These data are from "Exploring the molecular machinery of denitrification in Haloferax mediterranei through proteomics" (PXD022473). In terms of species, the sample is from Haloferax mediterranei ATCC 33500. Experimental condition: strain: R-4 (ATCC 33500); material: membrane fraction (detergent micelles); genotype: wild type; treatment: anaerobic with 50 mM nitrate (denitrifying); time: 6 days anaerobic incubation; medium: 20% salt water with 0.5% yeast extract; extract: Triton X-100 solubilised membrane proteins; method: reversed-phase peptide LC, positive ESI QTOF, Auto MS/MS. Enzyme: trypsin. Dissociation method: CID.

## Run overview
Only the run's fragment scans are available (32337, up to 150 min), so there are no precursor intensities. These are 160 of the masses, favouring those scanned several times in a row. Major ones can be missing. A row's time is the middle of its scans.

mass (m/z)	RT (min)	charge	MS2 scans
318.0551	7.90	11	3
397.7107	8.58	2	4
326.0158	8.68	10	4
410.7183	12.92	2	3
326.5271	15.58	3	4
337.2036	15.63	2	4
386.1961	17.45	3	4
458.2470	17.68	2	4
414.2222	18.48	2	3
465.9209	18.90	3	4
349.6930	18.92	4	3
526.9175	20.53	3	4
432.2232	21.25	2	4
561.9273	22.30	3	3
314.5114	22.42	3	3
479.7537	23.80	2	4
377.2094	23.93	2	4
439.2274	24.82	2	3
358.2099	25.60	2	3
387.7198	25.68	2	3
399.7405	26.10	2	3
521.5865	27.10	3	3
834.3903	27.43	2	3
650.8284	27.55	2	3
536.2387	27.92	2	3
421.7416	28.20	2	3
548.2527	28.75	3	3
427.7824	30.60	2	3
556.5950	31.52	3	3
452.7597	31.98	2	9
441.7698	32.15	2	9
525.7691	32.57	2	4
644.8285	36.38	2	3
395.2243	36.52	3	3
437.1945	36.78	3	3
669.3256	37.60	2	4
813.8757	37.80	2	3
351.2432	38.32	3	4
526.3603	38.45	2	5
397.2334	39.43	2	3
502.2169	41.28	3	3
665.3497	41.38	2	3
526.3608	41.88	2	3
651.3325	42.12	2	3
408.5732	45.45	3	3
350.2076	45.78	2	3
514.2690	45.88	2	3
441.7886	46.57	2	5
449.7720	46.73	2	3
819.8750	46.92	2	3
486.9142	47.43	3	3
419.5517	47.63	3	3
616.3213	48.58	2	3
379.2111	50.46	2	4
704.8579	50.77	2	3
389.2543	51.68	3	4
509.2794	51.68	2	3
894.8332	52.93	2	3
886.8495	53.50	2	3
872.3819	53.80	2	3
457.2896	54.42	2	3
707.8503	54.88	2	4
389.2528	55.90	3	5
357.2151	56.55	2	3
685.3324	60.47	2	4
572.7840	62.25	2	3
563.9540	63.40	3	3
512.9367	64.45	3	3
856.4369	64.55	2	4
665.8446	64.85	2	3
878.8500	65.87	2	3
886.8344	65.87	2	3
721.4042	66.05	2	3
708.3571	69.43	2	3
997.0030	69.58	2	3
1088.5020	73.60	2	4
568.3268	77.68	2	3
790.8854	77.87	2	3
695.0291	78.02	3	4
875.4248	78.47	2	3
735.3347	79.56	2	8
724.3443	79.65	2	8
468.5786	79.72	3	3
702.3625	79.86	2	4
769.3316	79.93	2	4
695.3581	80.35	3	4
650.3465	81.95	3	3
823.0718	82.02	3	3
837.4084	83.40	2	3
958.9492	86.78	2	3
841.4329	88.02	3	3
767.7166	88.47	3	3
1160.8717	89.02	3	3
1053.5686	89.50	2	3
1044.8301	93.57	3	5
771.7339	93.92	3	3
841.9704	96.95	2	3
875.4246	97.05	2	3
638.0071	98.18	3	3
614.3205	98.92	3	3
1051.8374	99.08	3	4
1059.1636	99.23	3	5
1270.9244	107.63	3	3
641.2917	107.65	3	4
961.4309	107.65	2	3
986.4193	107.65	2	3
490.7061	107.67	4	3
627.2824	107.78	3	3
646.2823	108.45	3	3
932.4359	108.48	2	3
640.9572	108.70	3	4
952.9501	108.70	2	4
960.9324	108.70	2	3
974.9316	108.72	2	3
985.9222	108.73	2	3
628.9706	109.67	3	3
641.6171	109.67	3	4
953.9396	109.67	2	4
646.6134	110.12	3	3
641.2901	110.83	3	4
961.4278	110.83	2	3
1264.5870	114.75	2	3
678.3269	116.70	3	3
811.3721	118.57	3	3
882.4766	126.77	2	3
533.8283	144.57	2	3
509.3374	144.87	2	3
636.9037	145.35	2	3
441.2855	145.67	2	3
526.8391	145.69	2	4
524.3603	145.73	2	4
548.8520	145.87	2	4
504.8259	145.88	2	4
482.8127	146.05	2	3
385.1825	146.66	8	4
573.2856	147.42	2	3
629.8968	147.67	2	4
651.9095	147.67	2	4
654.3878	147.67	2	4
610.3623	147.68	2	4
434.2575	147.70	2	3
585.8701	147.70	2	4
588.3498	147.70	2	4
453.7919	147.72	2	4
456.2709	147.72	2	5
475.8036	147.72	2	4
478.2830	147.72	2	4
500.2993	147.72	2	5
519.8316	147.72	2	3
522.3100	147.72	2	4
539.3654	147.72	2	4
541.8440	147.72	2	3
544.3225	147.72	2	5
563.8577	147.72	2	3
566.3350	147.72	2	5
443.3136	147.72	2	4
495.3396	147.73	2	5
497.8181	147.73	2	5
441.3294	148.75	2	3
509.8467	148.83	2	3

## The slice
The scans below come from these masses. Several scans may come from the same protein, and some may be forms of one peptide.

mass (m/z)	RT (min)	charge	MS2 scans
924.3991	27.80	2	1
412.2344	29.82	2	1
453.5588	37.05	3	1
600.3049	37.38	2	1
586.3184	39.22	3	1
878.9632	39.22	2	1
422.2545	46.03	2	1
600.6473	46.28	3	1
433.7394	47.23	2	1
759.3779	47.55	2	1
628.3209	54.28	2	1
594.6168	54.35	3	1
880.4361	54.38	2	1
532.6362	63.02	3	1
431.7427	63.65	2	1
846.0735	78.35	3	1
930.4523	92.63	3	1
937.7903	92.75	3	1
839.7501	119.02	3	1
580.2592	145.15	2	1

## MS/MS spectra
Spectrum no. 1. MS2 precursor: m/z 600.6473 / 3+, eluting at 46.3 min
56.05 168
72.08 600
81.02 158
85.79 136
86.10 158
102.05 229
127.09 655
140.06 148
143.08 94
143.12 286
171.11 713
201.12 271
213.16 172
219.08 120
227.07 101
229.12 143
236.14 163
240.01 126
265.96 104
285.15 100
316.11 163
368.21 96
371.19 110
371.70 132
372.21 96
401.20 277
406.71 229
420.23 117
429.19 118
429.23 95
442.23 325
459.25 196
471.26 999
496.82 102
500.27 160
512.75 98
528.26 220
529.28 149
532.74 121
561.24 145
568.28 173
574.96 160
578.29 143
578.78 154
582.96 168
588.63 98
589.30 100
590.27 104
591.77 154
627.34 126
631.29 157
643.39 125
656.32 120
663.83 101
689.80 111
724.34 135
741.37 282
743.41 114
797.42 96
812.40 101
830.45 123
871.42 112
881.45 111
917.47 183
Peak annotations: y4 = 471.26, y4^2 = 236.14, y6 = 743.41, y6^2 = 372.21, y7 = 830.45, y8 = 917.47, y8^2 = 459.25, b2 = 171.11, b5 = 528.26, b6 = 627.34, b7 = 741.37, b8 = 812.40, y7-H2O^2 = 406.71, y11-H2O^2 = 578.29, y11-NH3^2 = 578.78, b7-NH3 = 724.34, b13-H2O^2 = 656.32, a2 = 143.12, a5 = 500.27, internal-AA = 143.08, internal-DI-CO = 201.12, internal-IV = 213.16, internal-DI = 229.12, internal-VNA = 285.15, internal-AED = 316.11, internal-AEDI = 429.19, internal-DIVN = 442.23, imm(V) = 72.08, imm(L/I) = 86.10
Call: VAEDIVNAASSTK(+43.01)PQAR
Confidence: probable
Protein: SDR family oxidoreductase (yusZ4, I3R2E7)

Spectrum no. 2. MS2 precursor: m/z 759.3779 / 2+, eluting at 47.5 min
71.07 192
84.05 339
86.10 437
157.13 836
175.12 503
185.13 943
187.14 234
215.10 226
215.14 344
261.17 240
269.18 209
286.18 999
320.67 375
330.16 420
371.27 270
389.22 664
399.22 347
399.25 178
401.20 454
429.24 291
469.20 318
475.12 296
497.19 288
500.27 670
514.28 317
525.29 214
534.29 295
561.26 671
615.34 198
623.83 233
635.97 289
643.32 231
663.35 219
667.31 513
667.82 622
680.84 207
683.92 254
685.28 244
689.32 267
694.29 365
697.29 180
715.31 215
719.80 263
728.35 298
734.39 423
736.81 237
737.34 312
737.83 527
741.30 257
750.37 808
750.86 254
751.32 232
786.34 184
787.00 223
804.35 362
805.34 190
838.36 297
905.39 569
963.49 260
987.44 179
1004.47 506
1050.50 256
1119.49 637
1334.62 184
Peak annotations: y1 = 175.12, y3 = 389.22, y5 = 561.26, y6 = 689.32, y7 = 804.35, y8 = 905.39, y9 = 1004.47, y10 = 1119.49, y12^2 = 667.31, b2 = 185.13, b3 = 286.18, b4 = 399.25, b5 = 514.28, y7-H2O = 786.34, y9-NH3 = 987.44, a2 = 157.13, p-H2O^2 = 750.37, p-NH3^2 = 750.86, internal-TL-CO = 187.14, internal-DV = 215.10, internal-TL = 215.14, internal-ATLD = 401.20, imm(L/I) = 86.10
Call: IATLDVTDQGDVDR
Confidence: secure
Protein: SDR family oxidoreductase (yusZ4, I3R2E7)

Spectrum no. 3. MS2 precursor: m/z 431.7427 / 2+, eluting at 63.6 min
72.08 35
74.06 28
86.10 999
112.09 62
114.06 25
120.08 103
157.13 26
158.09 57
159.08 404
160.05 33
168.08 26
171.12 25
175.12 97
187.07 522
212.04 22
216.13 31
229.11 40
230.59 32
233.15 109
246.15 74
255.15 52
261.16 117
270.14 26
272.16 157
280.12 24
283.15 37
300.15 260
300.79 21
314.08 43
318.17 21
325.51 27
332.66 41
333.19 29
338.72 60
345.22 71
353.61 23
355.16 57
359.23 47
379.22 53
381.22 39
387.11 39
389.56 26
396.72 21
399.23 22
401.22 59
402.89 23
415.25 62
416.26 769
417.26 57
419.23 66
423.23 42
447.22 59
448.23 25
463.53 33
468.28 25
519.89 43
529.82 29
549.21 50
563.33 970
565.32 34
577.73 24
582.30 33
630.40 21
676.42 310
Peak annotations: y1 = 175.12, y2 = 246.15, y3 = 359.23, y4 = 416.26, y5 = 563.33, y6 = 676.42, y6^2 = 338.72, b2 = 187.07, b3 = 300.15, b4 = 447.22, y1-NH3 = 158.09, y4-NH3 = 399.23, a2 = 159.08, a3 = 272.16, a4 = 419.23, p-NH3^2 = 423.23, internal-LF = 261.16, imm(L/I) = 86.10, imm(R-NH3) = 112.09, imm(F) = 120.08
Call: DALFGLAR
Confidence: probable
Close rivals: ADLFALGR - outside chance
Protein: SDR family oxidoreductase (yusZ4, I3R2E7)

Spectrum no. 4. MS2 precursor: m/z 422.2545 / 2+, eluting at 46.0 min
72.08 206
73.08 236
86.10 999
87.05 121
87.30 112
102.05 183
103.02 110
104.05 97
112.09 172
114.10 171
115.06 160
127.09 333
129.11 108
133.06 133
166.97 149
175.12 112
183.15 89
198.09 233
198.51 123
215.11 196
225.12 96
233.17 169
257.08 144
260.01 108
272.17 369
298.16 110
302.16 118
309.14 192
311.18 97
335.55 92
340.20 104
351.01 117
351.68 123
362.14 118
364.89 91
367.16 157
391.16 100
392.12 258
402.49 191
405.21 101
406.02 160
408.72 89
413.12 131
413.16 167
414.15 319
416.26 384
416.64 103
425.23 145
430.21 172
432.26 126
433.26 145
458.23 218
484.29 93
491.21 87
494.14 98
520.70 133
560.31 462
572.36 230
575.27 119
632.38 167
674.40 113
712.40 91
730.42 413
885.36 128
Peak annotations: y1 = 175.12, y4 = 416.26, y6 = 560.31, y8 = 730.42, y2-NH3 = 215.11, y8-H2O = 712.40, imm(L/I) = 86.10, imm(R-NH3) = 112.09, imm(R) = 129.11
Call: IGIGSALGR
Confidence: secure
Protein: HEAT repeat containing protein (HFX_4074, I3R958)

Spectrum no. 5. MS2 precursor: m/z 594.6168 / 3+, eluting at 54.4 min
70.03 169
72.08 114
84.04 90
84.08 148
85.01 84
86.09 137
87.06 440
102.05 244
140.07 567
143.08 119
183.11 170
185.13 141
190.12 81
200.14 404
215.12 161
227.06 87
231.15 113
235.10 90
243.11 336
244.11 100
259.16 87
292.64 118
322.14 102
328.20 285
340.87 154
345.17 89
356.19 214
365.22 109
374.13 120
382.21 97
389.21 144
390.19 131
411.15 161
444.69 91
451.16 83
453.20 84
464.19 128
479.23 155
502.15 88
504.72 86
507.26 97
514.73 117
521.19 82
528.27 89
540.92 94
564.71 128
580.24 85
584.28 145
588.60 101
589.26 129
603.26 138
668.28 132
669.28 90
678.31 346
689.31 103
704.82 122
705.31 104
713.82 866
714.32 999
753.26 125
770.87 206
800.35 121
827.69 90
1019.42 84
Peak annotations: none
Call: not identified

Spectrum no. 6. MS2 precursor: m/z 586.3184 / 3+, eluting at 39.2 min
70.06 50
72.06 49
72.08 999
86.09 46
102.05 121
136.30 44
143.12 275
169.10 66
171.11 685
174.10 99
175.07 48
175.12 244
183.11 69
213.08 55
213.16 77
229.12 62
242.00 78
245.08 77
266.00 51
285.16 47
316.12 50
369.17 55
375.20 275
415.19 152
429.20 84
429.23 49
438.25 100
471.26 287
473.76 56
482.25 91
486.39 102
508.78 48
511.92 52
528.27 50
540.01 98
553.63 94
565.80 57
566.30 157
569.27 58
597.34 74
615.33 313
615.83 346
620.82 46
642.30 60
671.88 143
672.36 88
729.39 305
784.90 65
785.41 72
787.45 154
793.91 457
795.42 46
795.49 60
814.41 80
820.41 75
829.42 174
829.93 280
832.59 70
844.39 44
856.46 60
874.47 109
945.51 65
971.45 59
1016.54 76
Compared with scan 1, the neutral mass is about 42.99 Da lighter. The peaks in common include that scan's b2, b5 and y4. Moved by the same mass: that scan's y7 to 787.45, y8 to 874.47.
Peak annotations: y1 = 175.12, y4 = 471.26, y7 = 787.45, y8 = 874.47, y9 = 945.51, y10 = 1016.54, y10^2 = 508.78, y11^2 = 565.80, y12^2 = 615.33, y13^2 = 671.88, y14^2 = 729.39, y15^2 = 793.91, y16^2 = 829.42, b2 = 171.11, b4 = 415.19, b5 = 528.27, y8-H2O = 856.46, y8-NH3^2 = 429.23, y15-H2O^2 = 784.90, y15-NH3^2 = 785.41, y16-H2O^2 = 820.41, a2 = 143.12, internal-SS = 175.07, internal-ED = 245.08, internal-VNA = 285.16, internal-AEDI = 429.20, imm(P) = 70.06, imm(V) = 72.08, imm(L/I) = 86.09, imm(E) = 102.05, y12^2 isotope = 615.83, y16^2 isotope = 829.93
Call: VAEDIVNAASSTKPQAR
Confidence: probable
Protein: SDR family oxidoreductase (yusZ4, I3R2E7)

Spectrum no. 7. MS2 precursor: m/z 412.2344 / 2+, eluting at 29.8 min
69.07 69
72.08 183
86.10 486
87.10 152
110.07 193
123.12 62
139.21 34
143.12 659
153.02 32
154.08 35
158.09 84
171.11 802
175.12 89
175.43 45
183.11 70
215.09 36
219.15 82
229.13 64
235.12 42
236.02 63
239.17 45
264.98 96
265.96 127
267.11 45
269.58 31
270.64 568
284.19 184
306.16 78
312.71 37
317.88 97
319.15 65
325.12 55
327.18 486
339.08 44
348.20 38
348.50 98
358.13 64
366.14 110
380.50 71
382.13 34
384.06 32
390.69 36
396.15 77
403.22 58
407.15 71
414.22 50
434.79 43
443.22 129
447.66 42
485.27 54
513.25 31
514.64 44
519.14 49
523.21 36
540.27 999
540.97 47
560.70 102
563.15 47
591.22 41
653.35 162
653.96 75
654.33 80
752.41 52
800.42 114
Peak annotations: y1 = 175.12, y2 = 306.16, y3 = 443.22, y4 = 540.27, y4^2 = 270.64, y5 = 653.35, y5^2 = 327.18, y6 = 752.41, b2 = 171.11, b3 = 284.19, y1-NH3 = 158.09, a2 = 143.12, internal-PH = 235.12, internal-LPH = 348.20, imm(V) = 72.08, imm(L/I) = 86.10, imm(H) = 110.07
Call: AVLPHMR
Confidence: secure
Protein: SDR family oxidoreductase (yusZ4, I3R2E7)

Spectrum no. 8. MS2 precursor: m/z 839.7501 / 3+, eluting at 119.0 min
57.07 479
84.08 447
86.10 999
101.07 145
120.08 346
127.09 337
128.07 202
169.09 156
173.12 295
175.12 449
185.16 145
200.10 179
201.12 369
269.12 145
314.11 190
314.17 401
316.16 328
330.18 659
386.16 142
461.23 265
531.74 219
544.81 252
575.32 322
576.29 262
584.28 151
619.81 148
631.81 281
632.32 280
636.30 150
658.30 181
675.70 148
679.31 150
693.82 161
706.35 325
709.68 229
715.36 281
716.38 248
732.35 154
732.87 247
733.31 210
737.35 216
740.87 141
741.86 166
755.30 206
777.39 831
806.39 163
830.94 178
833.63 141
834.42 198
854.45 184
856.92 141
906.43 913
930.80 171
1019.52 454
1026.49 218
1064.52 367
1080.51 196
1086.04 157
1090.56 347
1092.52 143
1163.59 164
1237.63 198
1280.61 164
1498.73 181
Peak annotations: y1 = 175.12, y5 = 575.32, y6 = 706.35, y7 = 777.39, y8 = 906.43, y9 = 1019.52, y10 = 1090.56, y11 = 1237.63, b2 = 201.12, b13 = 1280.61, b15 = 1498.73, b3-H2O = 330.18, b13-H2O^2 = 631.81, b15-H2O^2 = 740.87, internal-ALE = 314.17, internal-GSK(+43.01) = 316.16, imm(L/I) = 86.10, imm(F) = 120.08
Call: ISFPGGGVYSGSK(+43.01)FALEAMTDALR
Confidence: outside chance
Protein: SDR family oxidoreductase (yusZ4, I3R2E7), if the peptide is right

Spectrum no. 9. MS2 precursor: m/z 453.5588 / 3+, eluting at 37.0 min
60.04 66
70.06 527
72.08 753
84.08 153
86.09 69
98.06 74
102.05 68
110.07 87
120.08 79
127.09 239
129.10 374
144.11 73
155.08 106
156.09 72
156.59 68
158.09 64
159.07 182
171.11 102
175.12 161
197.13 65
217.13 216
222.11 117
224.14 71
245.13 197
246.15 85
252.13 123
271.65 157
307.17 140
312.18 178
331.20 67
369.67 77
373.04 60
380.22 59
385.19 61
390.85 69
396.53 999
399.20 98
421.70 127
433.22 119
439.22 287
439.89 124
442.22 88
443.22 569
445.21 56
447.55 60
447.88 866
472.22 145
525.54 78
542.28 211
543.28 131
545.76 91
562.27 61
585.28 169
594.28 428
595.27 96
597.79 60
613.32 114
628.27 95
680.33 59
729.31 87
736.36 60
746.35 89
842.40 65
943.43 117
Peak annotations: none
Call: not identified

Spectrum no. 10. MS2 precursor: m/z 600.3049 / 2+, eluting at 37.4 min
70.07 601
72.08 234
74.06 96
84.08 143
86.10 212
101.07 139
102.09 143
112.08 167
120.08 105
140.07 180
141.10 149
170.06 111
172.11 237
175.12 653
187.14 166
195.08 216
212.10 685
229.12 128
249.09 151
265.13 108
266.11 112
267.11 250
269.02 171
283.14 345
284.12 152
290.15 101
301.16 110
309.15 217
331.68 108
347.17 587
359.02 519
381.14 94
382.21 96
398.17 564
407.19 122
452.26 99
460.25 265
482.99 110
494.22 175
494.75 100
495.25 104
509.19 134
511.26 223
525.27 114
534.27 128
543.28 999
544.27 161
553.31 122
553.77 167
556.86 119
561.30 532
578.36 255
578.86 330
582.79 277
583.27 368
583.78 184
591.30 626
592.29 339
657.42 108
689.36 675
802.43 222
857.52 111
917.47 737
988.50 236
Peak annotations: y1 = 175.12, y2 = 290.15, y3 = 347.17, y4 = 460.25, y5 = 561.30, y6 = 689.36, y7 = 802.43, y8 = 917.47, y9 = 988.50, y9^2 = 494.75, y10^2 = 543.28, b2 = 212.10, b3 = 283.14, b4 = 398.17, b5 = 511.26, y5-NH3 = 544.27, y10-H2O^2 = 534.27, b2-NH3 = 195.08, b3-H2O = 265.13, b3-NH3 = 266.11, b4-NH3 = 381.14, b5-NH3 = 494.22, p-H2O^2 = 591.30, internal-DI = 229.12, internal-PAD = 284.12, internal-PADIQ = 525.27, imm(P) = 70.07, imm(T) = 74.06, imm(L/I) = 86.10, imm(Q) = 101.07, y9^2 isotope = 495.25
Call: NPADIQTLGDR
Confidence: secure
Protein: SDR family oxidoreductase (yusZ4, I3R2E7)

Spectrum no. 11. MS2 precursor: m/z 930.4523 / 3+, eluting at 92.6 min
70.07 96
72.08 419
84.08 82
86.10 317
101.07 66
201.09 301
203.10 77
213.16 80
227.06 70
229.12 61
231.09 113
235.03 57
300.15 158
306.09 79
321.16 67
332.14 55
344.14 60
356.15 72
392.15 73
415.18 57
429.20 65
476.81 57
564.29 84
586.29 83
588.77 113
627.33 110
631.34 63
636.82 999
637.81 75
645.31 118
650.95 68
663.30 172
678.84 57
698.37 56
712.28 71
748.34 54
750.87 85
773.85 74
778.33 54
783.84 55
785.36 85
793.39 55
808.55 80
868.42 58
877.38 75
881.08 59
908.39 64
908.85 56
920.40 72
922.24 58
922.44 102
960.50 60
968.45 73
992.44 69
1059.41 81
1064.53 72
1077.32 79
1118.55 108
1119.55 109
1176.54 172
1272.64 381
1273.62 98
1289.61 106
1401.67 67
Peak annotations: y4 = 564.29, y6 = 793.39, y7 = 922.44, y9 = 1118.55, y11 = 1272.64, y11^2 = 636.82, y12 = 1401.67, y13^2 = 750.87, b2 = 201.09, b3 = 300.15, b4 = 429.20, b6 = 663.30, b7 = 778.33, b11 = 1176.54, b12 = 1289.61, internal-ET-CO = 203.10, internal-VL = 213.16, internal-EV = 229.12, internal-ET = 231.09, internal-DID = 344.14, imm(P) = 70.07, imm(V) = 72.08, imm(L/I) = 86.10, imm(Q) = 101.07, y9 isotope = 1119.55
Call: AEVEAYDIDAVLVEPGPVETQFNQR
Confidence: probable
Protein: SDR family oxidoreductase (yusZ4, I3R2E7)

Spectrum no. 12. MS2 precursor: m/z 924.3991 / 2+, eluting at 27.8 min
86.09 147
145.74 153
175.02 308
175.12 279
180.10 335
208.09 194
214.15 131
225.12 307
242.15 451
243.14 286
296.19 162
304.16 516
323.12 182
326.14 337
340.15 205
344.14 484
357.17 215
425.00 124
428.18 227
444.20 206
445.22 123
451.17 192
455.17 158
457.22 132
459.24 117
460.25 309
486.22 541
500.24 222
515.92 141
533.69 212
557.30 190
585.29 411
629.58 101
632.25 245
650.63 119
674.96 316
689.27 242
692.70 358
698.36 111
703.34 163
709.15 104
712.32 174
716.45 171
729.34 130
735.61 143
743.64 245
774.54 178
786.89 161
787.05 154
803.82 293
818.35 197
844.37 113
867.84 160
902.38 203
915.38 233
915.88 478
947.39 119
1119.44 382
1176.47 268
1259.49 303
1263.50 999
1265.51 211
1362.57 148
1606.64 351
Peak annotations: y1 = 175.12, y2 = 304.16, y4 = 460.25, y6 = 703.34, y7 = 818.35, y8 = 947.39, y10 = 1119.44, y11 = 1176.47, y12 = 1263.50, y12^2 = 632.25, y13 = 1362.57, y15 = 1606.64, y15^2 = 803.82, y16^2 = 867.84, b2 = 242.15, b3 = 357.17, b4 = 486.22, b5 = 585.29, b7 = 729.34, b8 = 844.37, b12 = 1259.49, b2-NH3 = 225.12, b3-NH3 = 340.15, b7-NH3 = 712.32, a2 = 214.15, p-H2O^2 = 915.38, p-NH3^2 = 915.88, internal-DEV = 344.14, imm(L/I) = 86.09
Call: LQDEVSGN(+0.98)GEDNEGVER
Confidence: secure
Protein: SDR family oxidoreductase (yusZ4, I3R2E7)

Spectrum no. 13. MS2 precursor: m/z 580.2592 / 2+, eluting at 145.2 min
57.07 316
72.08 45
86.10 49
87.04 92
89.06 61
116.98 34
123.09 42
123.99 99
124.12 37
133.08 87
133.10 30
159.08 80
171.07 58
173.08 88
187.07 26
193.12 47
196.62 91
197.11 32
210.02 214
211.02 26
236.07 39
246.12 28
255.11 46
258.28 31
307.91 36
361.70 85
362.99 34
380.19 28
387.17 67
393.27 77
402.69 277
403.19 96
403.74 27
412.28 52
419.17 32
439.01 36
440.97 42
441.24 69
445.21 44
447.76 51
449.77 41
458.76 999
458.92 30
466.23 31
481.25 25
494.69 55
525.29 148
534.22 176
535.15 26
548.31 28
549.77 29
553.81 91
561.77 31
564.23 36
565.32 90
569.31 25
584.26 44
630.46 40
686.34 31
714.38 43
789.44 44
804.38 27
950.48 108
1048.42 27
Peak annotations: none
Call: no confident match

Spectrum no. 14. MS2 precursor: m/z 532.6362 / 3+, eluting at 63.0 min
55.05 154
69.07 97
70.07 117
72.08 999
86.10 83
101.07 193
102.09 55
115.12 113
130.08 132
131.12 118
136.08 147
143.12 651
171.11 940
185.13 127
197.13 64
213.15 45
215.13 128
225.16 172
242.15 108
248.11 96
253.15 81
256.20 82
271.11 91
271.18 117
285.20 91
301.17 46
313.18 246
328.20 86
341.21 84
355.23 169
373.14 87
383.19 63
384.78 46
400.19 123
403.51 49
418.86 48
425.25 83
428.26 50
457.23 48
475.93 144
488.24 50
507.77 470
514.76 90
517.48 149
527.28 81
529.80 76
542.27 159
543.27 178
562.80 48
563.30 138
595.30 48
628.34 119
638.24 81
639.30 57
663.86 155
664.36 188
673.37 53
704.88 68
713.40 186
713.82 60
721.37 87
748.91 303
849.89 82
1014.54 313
Peak annotations: y4 = 542.27, y8 = 1014.54, y8^2 = 507.77, y10^2 = 628.34, y11^2 = 663.86, y12^2 = 713.40, y12^3 = 475.93, y13^2 = 748.91, b2 = 171.11, y9-H2O^2 = 562.80, y12-NH3^2 = 704.88, a2 = 143.12, internal-LQ = 242.15, internal-ALQ = 313.18, internal-AVAL = 355.23, imm(P) = 70.07, imm(V) = 72.08, imm(L/I) = 86.10, imm(Q) = 101.07, imm(Y) = 136.08, y11^2 isotope = 664.36
Call: VAVALQPYLVHETR
Confidence: probable
Protein: HEAT repeat containing protein (HFX_4074, I3R958)

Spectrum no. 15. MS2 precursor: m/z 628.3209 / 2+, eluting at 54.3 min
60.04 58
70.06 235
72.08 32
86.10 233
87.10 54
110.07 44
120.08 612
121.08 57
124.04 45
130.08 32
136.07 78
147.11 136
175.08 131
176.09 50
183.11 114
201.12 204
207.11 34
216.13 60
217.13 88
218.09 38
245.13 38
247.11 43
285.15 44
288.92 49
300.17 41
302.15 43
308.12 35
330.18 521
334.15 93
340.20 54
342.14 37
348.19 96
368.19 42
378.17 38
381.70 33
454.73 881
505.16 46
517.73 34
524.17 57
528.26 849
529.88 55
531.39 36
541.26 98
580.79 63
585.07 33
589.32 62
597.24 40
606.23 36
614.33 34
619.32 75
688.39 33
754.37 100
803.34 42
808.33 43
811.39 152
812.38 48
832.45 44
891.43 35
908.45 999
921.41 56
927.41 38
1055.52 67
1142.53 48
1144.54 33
Peak annotations: y1 = 147.11, y5 = 541.26, y8 = 754.37, y9 = 811.39, y10 = 908.45, y10^2 = 454.73, y11 = 1055.52, y11^2 = 528.26, y12 = 1142.53, b2 = 201.12, b3 = 348.19, y1-NH3 = 130.08, y2-H2O = 216.13, y10-NH3 = 891.43, b2-H2O = 183.11, b3-H2O = 330.18, p-H2O^2 = 619.32, internal-FPG = 302.15, internal-YSG = 308.12, imm(S) = 60.04, imm(P) = 70.06, imm(V) = 72.08, imm(L/I) = 86.10, imm(F) = 120.08, imm(Y) = 136.07, imm(L/I) isotope = 87.10, imm(F) isotope = 121.08
Call: ISFPGGGVYSGSK
Confidence: secure
Protein: SDR family oxidoreductase (yusZ4, I3R2E7)

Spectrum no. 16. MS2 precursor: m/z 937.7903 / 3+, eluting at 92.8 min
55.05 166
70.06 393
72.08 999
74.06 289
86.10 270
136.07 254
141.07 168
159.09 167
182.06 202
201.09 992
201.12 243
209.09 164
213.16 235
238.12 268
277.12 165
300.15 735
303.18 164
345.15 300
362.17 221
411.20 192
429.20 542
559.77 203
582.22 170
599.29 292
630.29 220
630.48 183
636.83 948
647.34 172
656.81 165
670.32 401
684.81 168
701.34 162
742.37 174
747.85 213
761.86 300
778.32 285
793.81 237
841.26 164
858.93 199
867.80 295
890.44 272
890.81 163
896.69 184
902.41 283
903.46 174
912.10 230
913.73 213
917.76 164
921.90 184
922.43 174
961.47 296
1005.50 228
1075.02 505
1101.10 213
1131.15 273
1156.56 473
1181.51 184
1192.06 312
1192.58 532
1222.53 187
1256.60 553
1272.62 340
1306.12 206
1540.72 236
Relative to scan 11, the neutral mass is about 22.01 Da heavier. Recurring here: that scan's b2, b3, b4, b7, y7, y11 and y11^2.
Peak annotations: y2 = 303.18, y7 = 922.43, y9^2 = 559.77, y11 = 1272.62, y11^2 = 636.83, y13^2 = 761.86, y16^2 = 903.46, y19^2 = 1075.02, y20^2 = 1156.56, y21^2 = 1192.06, y22^2 = 1256.60, y23^2 = 1306.12, b2 = 201.09, b3 = 300.15, b4 = 429.20, b7 = 778.32, y15-H2O^2 = 858.93, internal-VL = 213.16, imm(P) = 70.06, imm(V) = 72.08, imm(T) = 74.06, imm(L/I) = 86.10, imm(Y) = 136.07
Call: AEVEAYDIDAVLVEPGPVETQFNQR, carrying a sodium ion in place of a proton (+21.982 Da) at an undetermined site
Confidence: probable
Protein: SDR family oxidoreductase (yusZ4, I3R2E7)

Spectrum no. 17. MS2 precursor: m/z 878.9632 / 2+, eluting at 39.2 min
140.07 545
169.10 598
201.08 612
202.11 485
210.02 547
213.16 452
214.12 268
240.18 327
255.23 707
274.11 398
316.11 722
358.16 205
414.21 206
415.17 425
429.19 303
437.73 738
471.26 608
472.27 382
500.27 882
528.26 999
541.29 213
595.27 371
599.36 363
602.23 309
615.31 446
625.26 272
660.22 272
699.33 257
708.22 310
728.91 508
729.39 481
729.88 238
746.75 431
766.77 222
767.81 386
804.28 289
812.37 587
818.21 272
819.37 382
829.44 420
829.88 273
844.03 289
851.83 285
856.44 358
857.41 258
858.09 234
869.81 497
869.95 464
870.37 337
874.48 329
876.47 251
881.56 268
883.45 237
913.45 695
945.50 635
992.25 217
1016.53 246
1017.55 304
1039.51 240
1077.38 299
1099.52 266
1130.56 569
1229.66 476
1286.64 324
The same neutral mass as scan 6, at another charge and at about the same time. The peaks in common include scan 6's b5, y8, y9, y10, y14^2 and y16^2.
Peak annotations: y5 = 599.36, y8 = 874.48, y9 = 945.50, y10 = 1016.53, y12 = 1229.66, y14^2 = 729.39, y16^2 = 829.44, b4 = 415.17, b5 = 528.26, b9 = 883.45, b13 = 1286.64, y10-NH3^2 = 500.27, b11-H2O = 1039.51, p-H2O^2 = 869.95, internal-AED = 316.11
Call: VAEDIVNAASSTKPQAR
Confidence: secure
Protein: SDR family oxidoreductase (yusZ4, I3R2E7)

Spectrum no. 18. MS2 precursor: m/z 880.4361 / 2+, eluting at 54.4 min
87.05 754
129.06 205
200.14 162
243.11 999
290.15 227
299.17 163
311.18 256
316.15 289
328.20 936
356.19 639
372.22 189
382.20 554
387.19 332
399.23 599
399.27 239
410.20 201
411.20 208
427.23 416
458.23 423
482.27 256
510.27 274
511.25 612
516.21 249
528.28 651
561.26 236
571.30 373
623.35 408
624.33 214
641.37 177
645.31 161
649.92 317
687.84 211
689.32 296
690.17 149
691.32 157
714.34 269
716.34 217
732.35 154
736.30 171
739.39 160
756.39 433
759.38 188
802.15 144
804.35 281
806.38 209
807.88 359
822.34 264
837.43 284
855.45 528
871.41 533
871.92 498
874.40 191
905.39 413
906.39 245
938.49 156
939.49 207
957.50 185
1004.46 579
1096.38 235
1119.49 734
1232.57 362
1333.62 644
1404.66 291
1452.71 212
Relative to scan 2, this peptide measures about 242.12 Da heavier. Shared peaks include scan 2's y5, y6, y7, y8, y9 and y10. Moved by the same mass: scan 2's b4 to 641.37 (b7 here), b5 to 756.39 (b8 here).
Peak annotations: y2 = 290.15, y5 = 561.26, y6 = 689.32, y7 = 804.35, y8 = 905.39, y9 = 1004.46, y10 = 1119.49, y11 = 1232.57, y12 = 1333.62, y13 = 1404.66, y14^2 = 759.38, b2 = 129.06, b3 = 243.11, b4 = 356.19, b5 = 427.23, b6 = 528.28, b7 = 641.37, b8 = 756.39, b9 = 855.45, y15-NH3^2 = 807.88, b5-NH3 = 410.20, b6-H2O = 510.27, b6-NH3 = 511.25, b7-H2O = 623.35, b7-NH3 = 624.33, b10-H2O = 938.49, b10-NH3 = 939.49, b15-H2O = 1452.71, a4 = 328.20, p-H2O^2 = 871.41, p-NH3^2 = 871.92, internal-ANI = 299.17, imm(N) = 87.05
Call: GANIATLDVTDQGDVDR
Confidence: probable
Protein: SDR family oxidoreductase (yusZ4, I3R2E7)

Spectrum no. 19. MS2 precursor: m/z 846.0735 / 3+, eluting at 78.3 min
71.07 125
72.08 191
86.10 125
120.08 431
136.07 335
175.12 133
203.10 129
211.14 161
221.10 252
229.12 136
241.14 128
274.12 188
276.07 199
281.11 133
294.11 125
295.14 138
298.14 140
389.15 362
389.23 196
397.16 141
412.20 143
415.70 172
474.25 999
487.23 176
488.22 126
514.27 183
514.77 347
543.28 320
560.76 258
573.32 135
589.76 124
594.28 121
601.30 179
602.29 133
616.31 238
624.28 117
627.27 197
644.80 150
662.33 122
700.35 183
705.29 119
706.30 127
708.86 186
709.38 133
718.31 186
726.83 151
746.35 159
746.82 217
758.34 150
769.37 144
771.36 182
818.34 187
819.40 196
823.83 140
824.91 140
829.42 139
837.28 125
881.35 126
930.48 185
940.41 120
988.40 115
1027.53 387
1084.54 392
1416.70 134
Peak annotations: y4 = 474.25, y5 = 573.32, y8 = 930.48, y9 = 1027.53, y9^2 = 514.27, y10 = 1084.54, y11^2 = 616.31, y13 = 1416.70, y13^2 = 708.86, b2 = 229.12, b3 = 389.15, b5 = 601.30, b9-NH3 = 940.41, internal-C(+57.02)LVN = 487.23, internal-DC(+57.02)LV = 488.22, imm(V) = 72.08, imm(L/I) = 86.10, imm(F) = 120.08, imm(Y) = 136.07
Call: IDC(+57.02)LVNNAGYGQFGPIEDVPTEK
Confidence: probable
Protein: SDR family oxidoreductase (yusZ4, I3R2E7)

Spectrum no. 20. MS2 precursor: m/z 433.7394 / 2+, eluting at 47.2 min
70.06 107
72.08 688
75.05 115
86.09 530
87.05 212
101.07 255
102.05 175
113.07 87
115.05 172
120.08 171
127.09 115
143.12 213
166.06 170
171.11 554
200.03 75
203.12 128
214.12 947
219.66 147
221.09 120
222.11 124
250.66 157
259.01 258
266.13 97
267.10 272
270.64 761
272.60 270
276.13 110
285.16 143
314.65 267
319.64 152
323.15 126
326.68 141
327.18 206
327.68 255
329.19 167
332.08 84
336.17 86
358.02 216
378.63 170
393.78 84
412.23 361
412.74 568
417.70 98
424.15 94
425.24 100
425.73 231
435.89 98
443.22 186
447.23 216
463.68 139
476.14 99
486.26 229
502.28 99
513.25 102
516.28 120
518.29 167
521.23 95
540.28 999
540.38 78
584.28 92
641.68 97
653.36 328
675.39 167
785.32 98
Against scan 7, the neutral mass is about 43.01 Da heavier. Recurring here: scan 7's y3, y4, y4^2, y5 and y5^2. Moved by the same mass: scan 7's b2 to 214.12.
Peak annotations: y3 = 443.22, y4 = 540.28, y4^2 = 270.64, y5 = 653.36, y5^2 = 327.18, b1 = 115.05, b2 = 214.12, a1 = 87.05, imm(P) = 70.06, imm(V) = 72.08, imm(L/I) = 86.09
Call: (+43.01)-AVLPHMR
Confidence: favoured
Protein: SDR family oxidoreductase (yusZ4, I3R2E7), if the peptide is right

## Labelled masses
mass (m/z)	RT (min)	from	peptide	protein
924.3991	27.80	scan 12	LQDEVSGN(+0.98)GEDNEGVER	yusZ4
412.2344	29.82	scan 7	AVLPHMR	yusZ4
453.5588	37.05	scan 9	unassigned	-
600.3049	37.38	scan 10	NPADIQTLGDR	yusZ4
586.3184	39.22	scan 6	VAEDIVNAASSTKPQAR	yusZ4
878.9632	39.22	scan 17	VAEDIVNAASSTKPQAR	yusZ4
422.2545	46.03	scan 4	IGIGSALGR	HEAT repeat containing protein (I3R958)
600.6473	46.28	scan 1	VAEDIVNAASSTK(+43.01)PQAR	yusZ4
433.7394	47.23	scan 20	(+43.01)-AVLPHMR (uncertain)	yusZ4, if the peptide is right
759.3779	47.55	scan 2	IATLDVTDQGDVDR	yusZ4
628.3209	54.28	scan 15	ISFPGGGVYSGSK	yusZ4
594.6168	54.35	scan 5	unassigned	-
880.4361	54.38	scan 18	GANIATLDVTDQGDVDR	yusZ4
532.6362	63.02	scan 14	VAVALQPYLVHETR	HEAT repeat containing protein (I3R958)
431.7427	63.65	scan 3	DALFGLAR	yusZ4
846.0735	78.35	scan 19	IDC(+57.02)LVNNAGYGQFGPIEDVPTEK	yusZ4
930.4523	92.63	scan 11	AEVEAYDIDAVLVEPGPVETQFNQR	yusZ4
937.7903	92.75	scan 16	AEVEAYDIDAVLVEPGPVETQFNQR with a sodium ion in place of a proton (+21.982 Da) (unlocalised)	yusZ4
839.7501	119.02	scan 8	ISFPGGGVYSGSK(+43.01)FALEAMTDALR (only a guess)	yusZ4, if the peptide is right
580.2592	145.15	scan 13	unassigned	-

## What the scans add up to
- Scans 1, 2, 3, 6, 7, 10, 11, 12, 15, 16, 17, 18 and 19: 10 peptides of SDR family oxidoreductase (yusZ4, I3R2E7). These scans cover residues 36-63, 75-97, 115-121, 138-150, 162-203, 233-249 and 271-278 of its 281 residues. Scans 8 and 20 may belong here too.
- Scans 4 and 14: 2 peptides of HEAT repeat containing protein (HFX_4074, I3R958). These scans cover residues 66-79 and 229-237 of its 675 residues.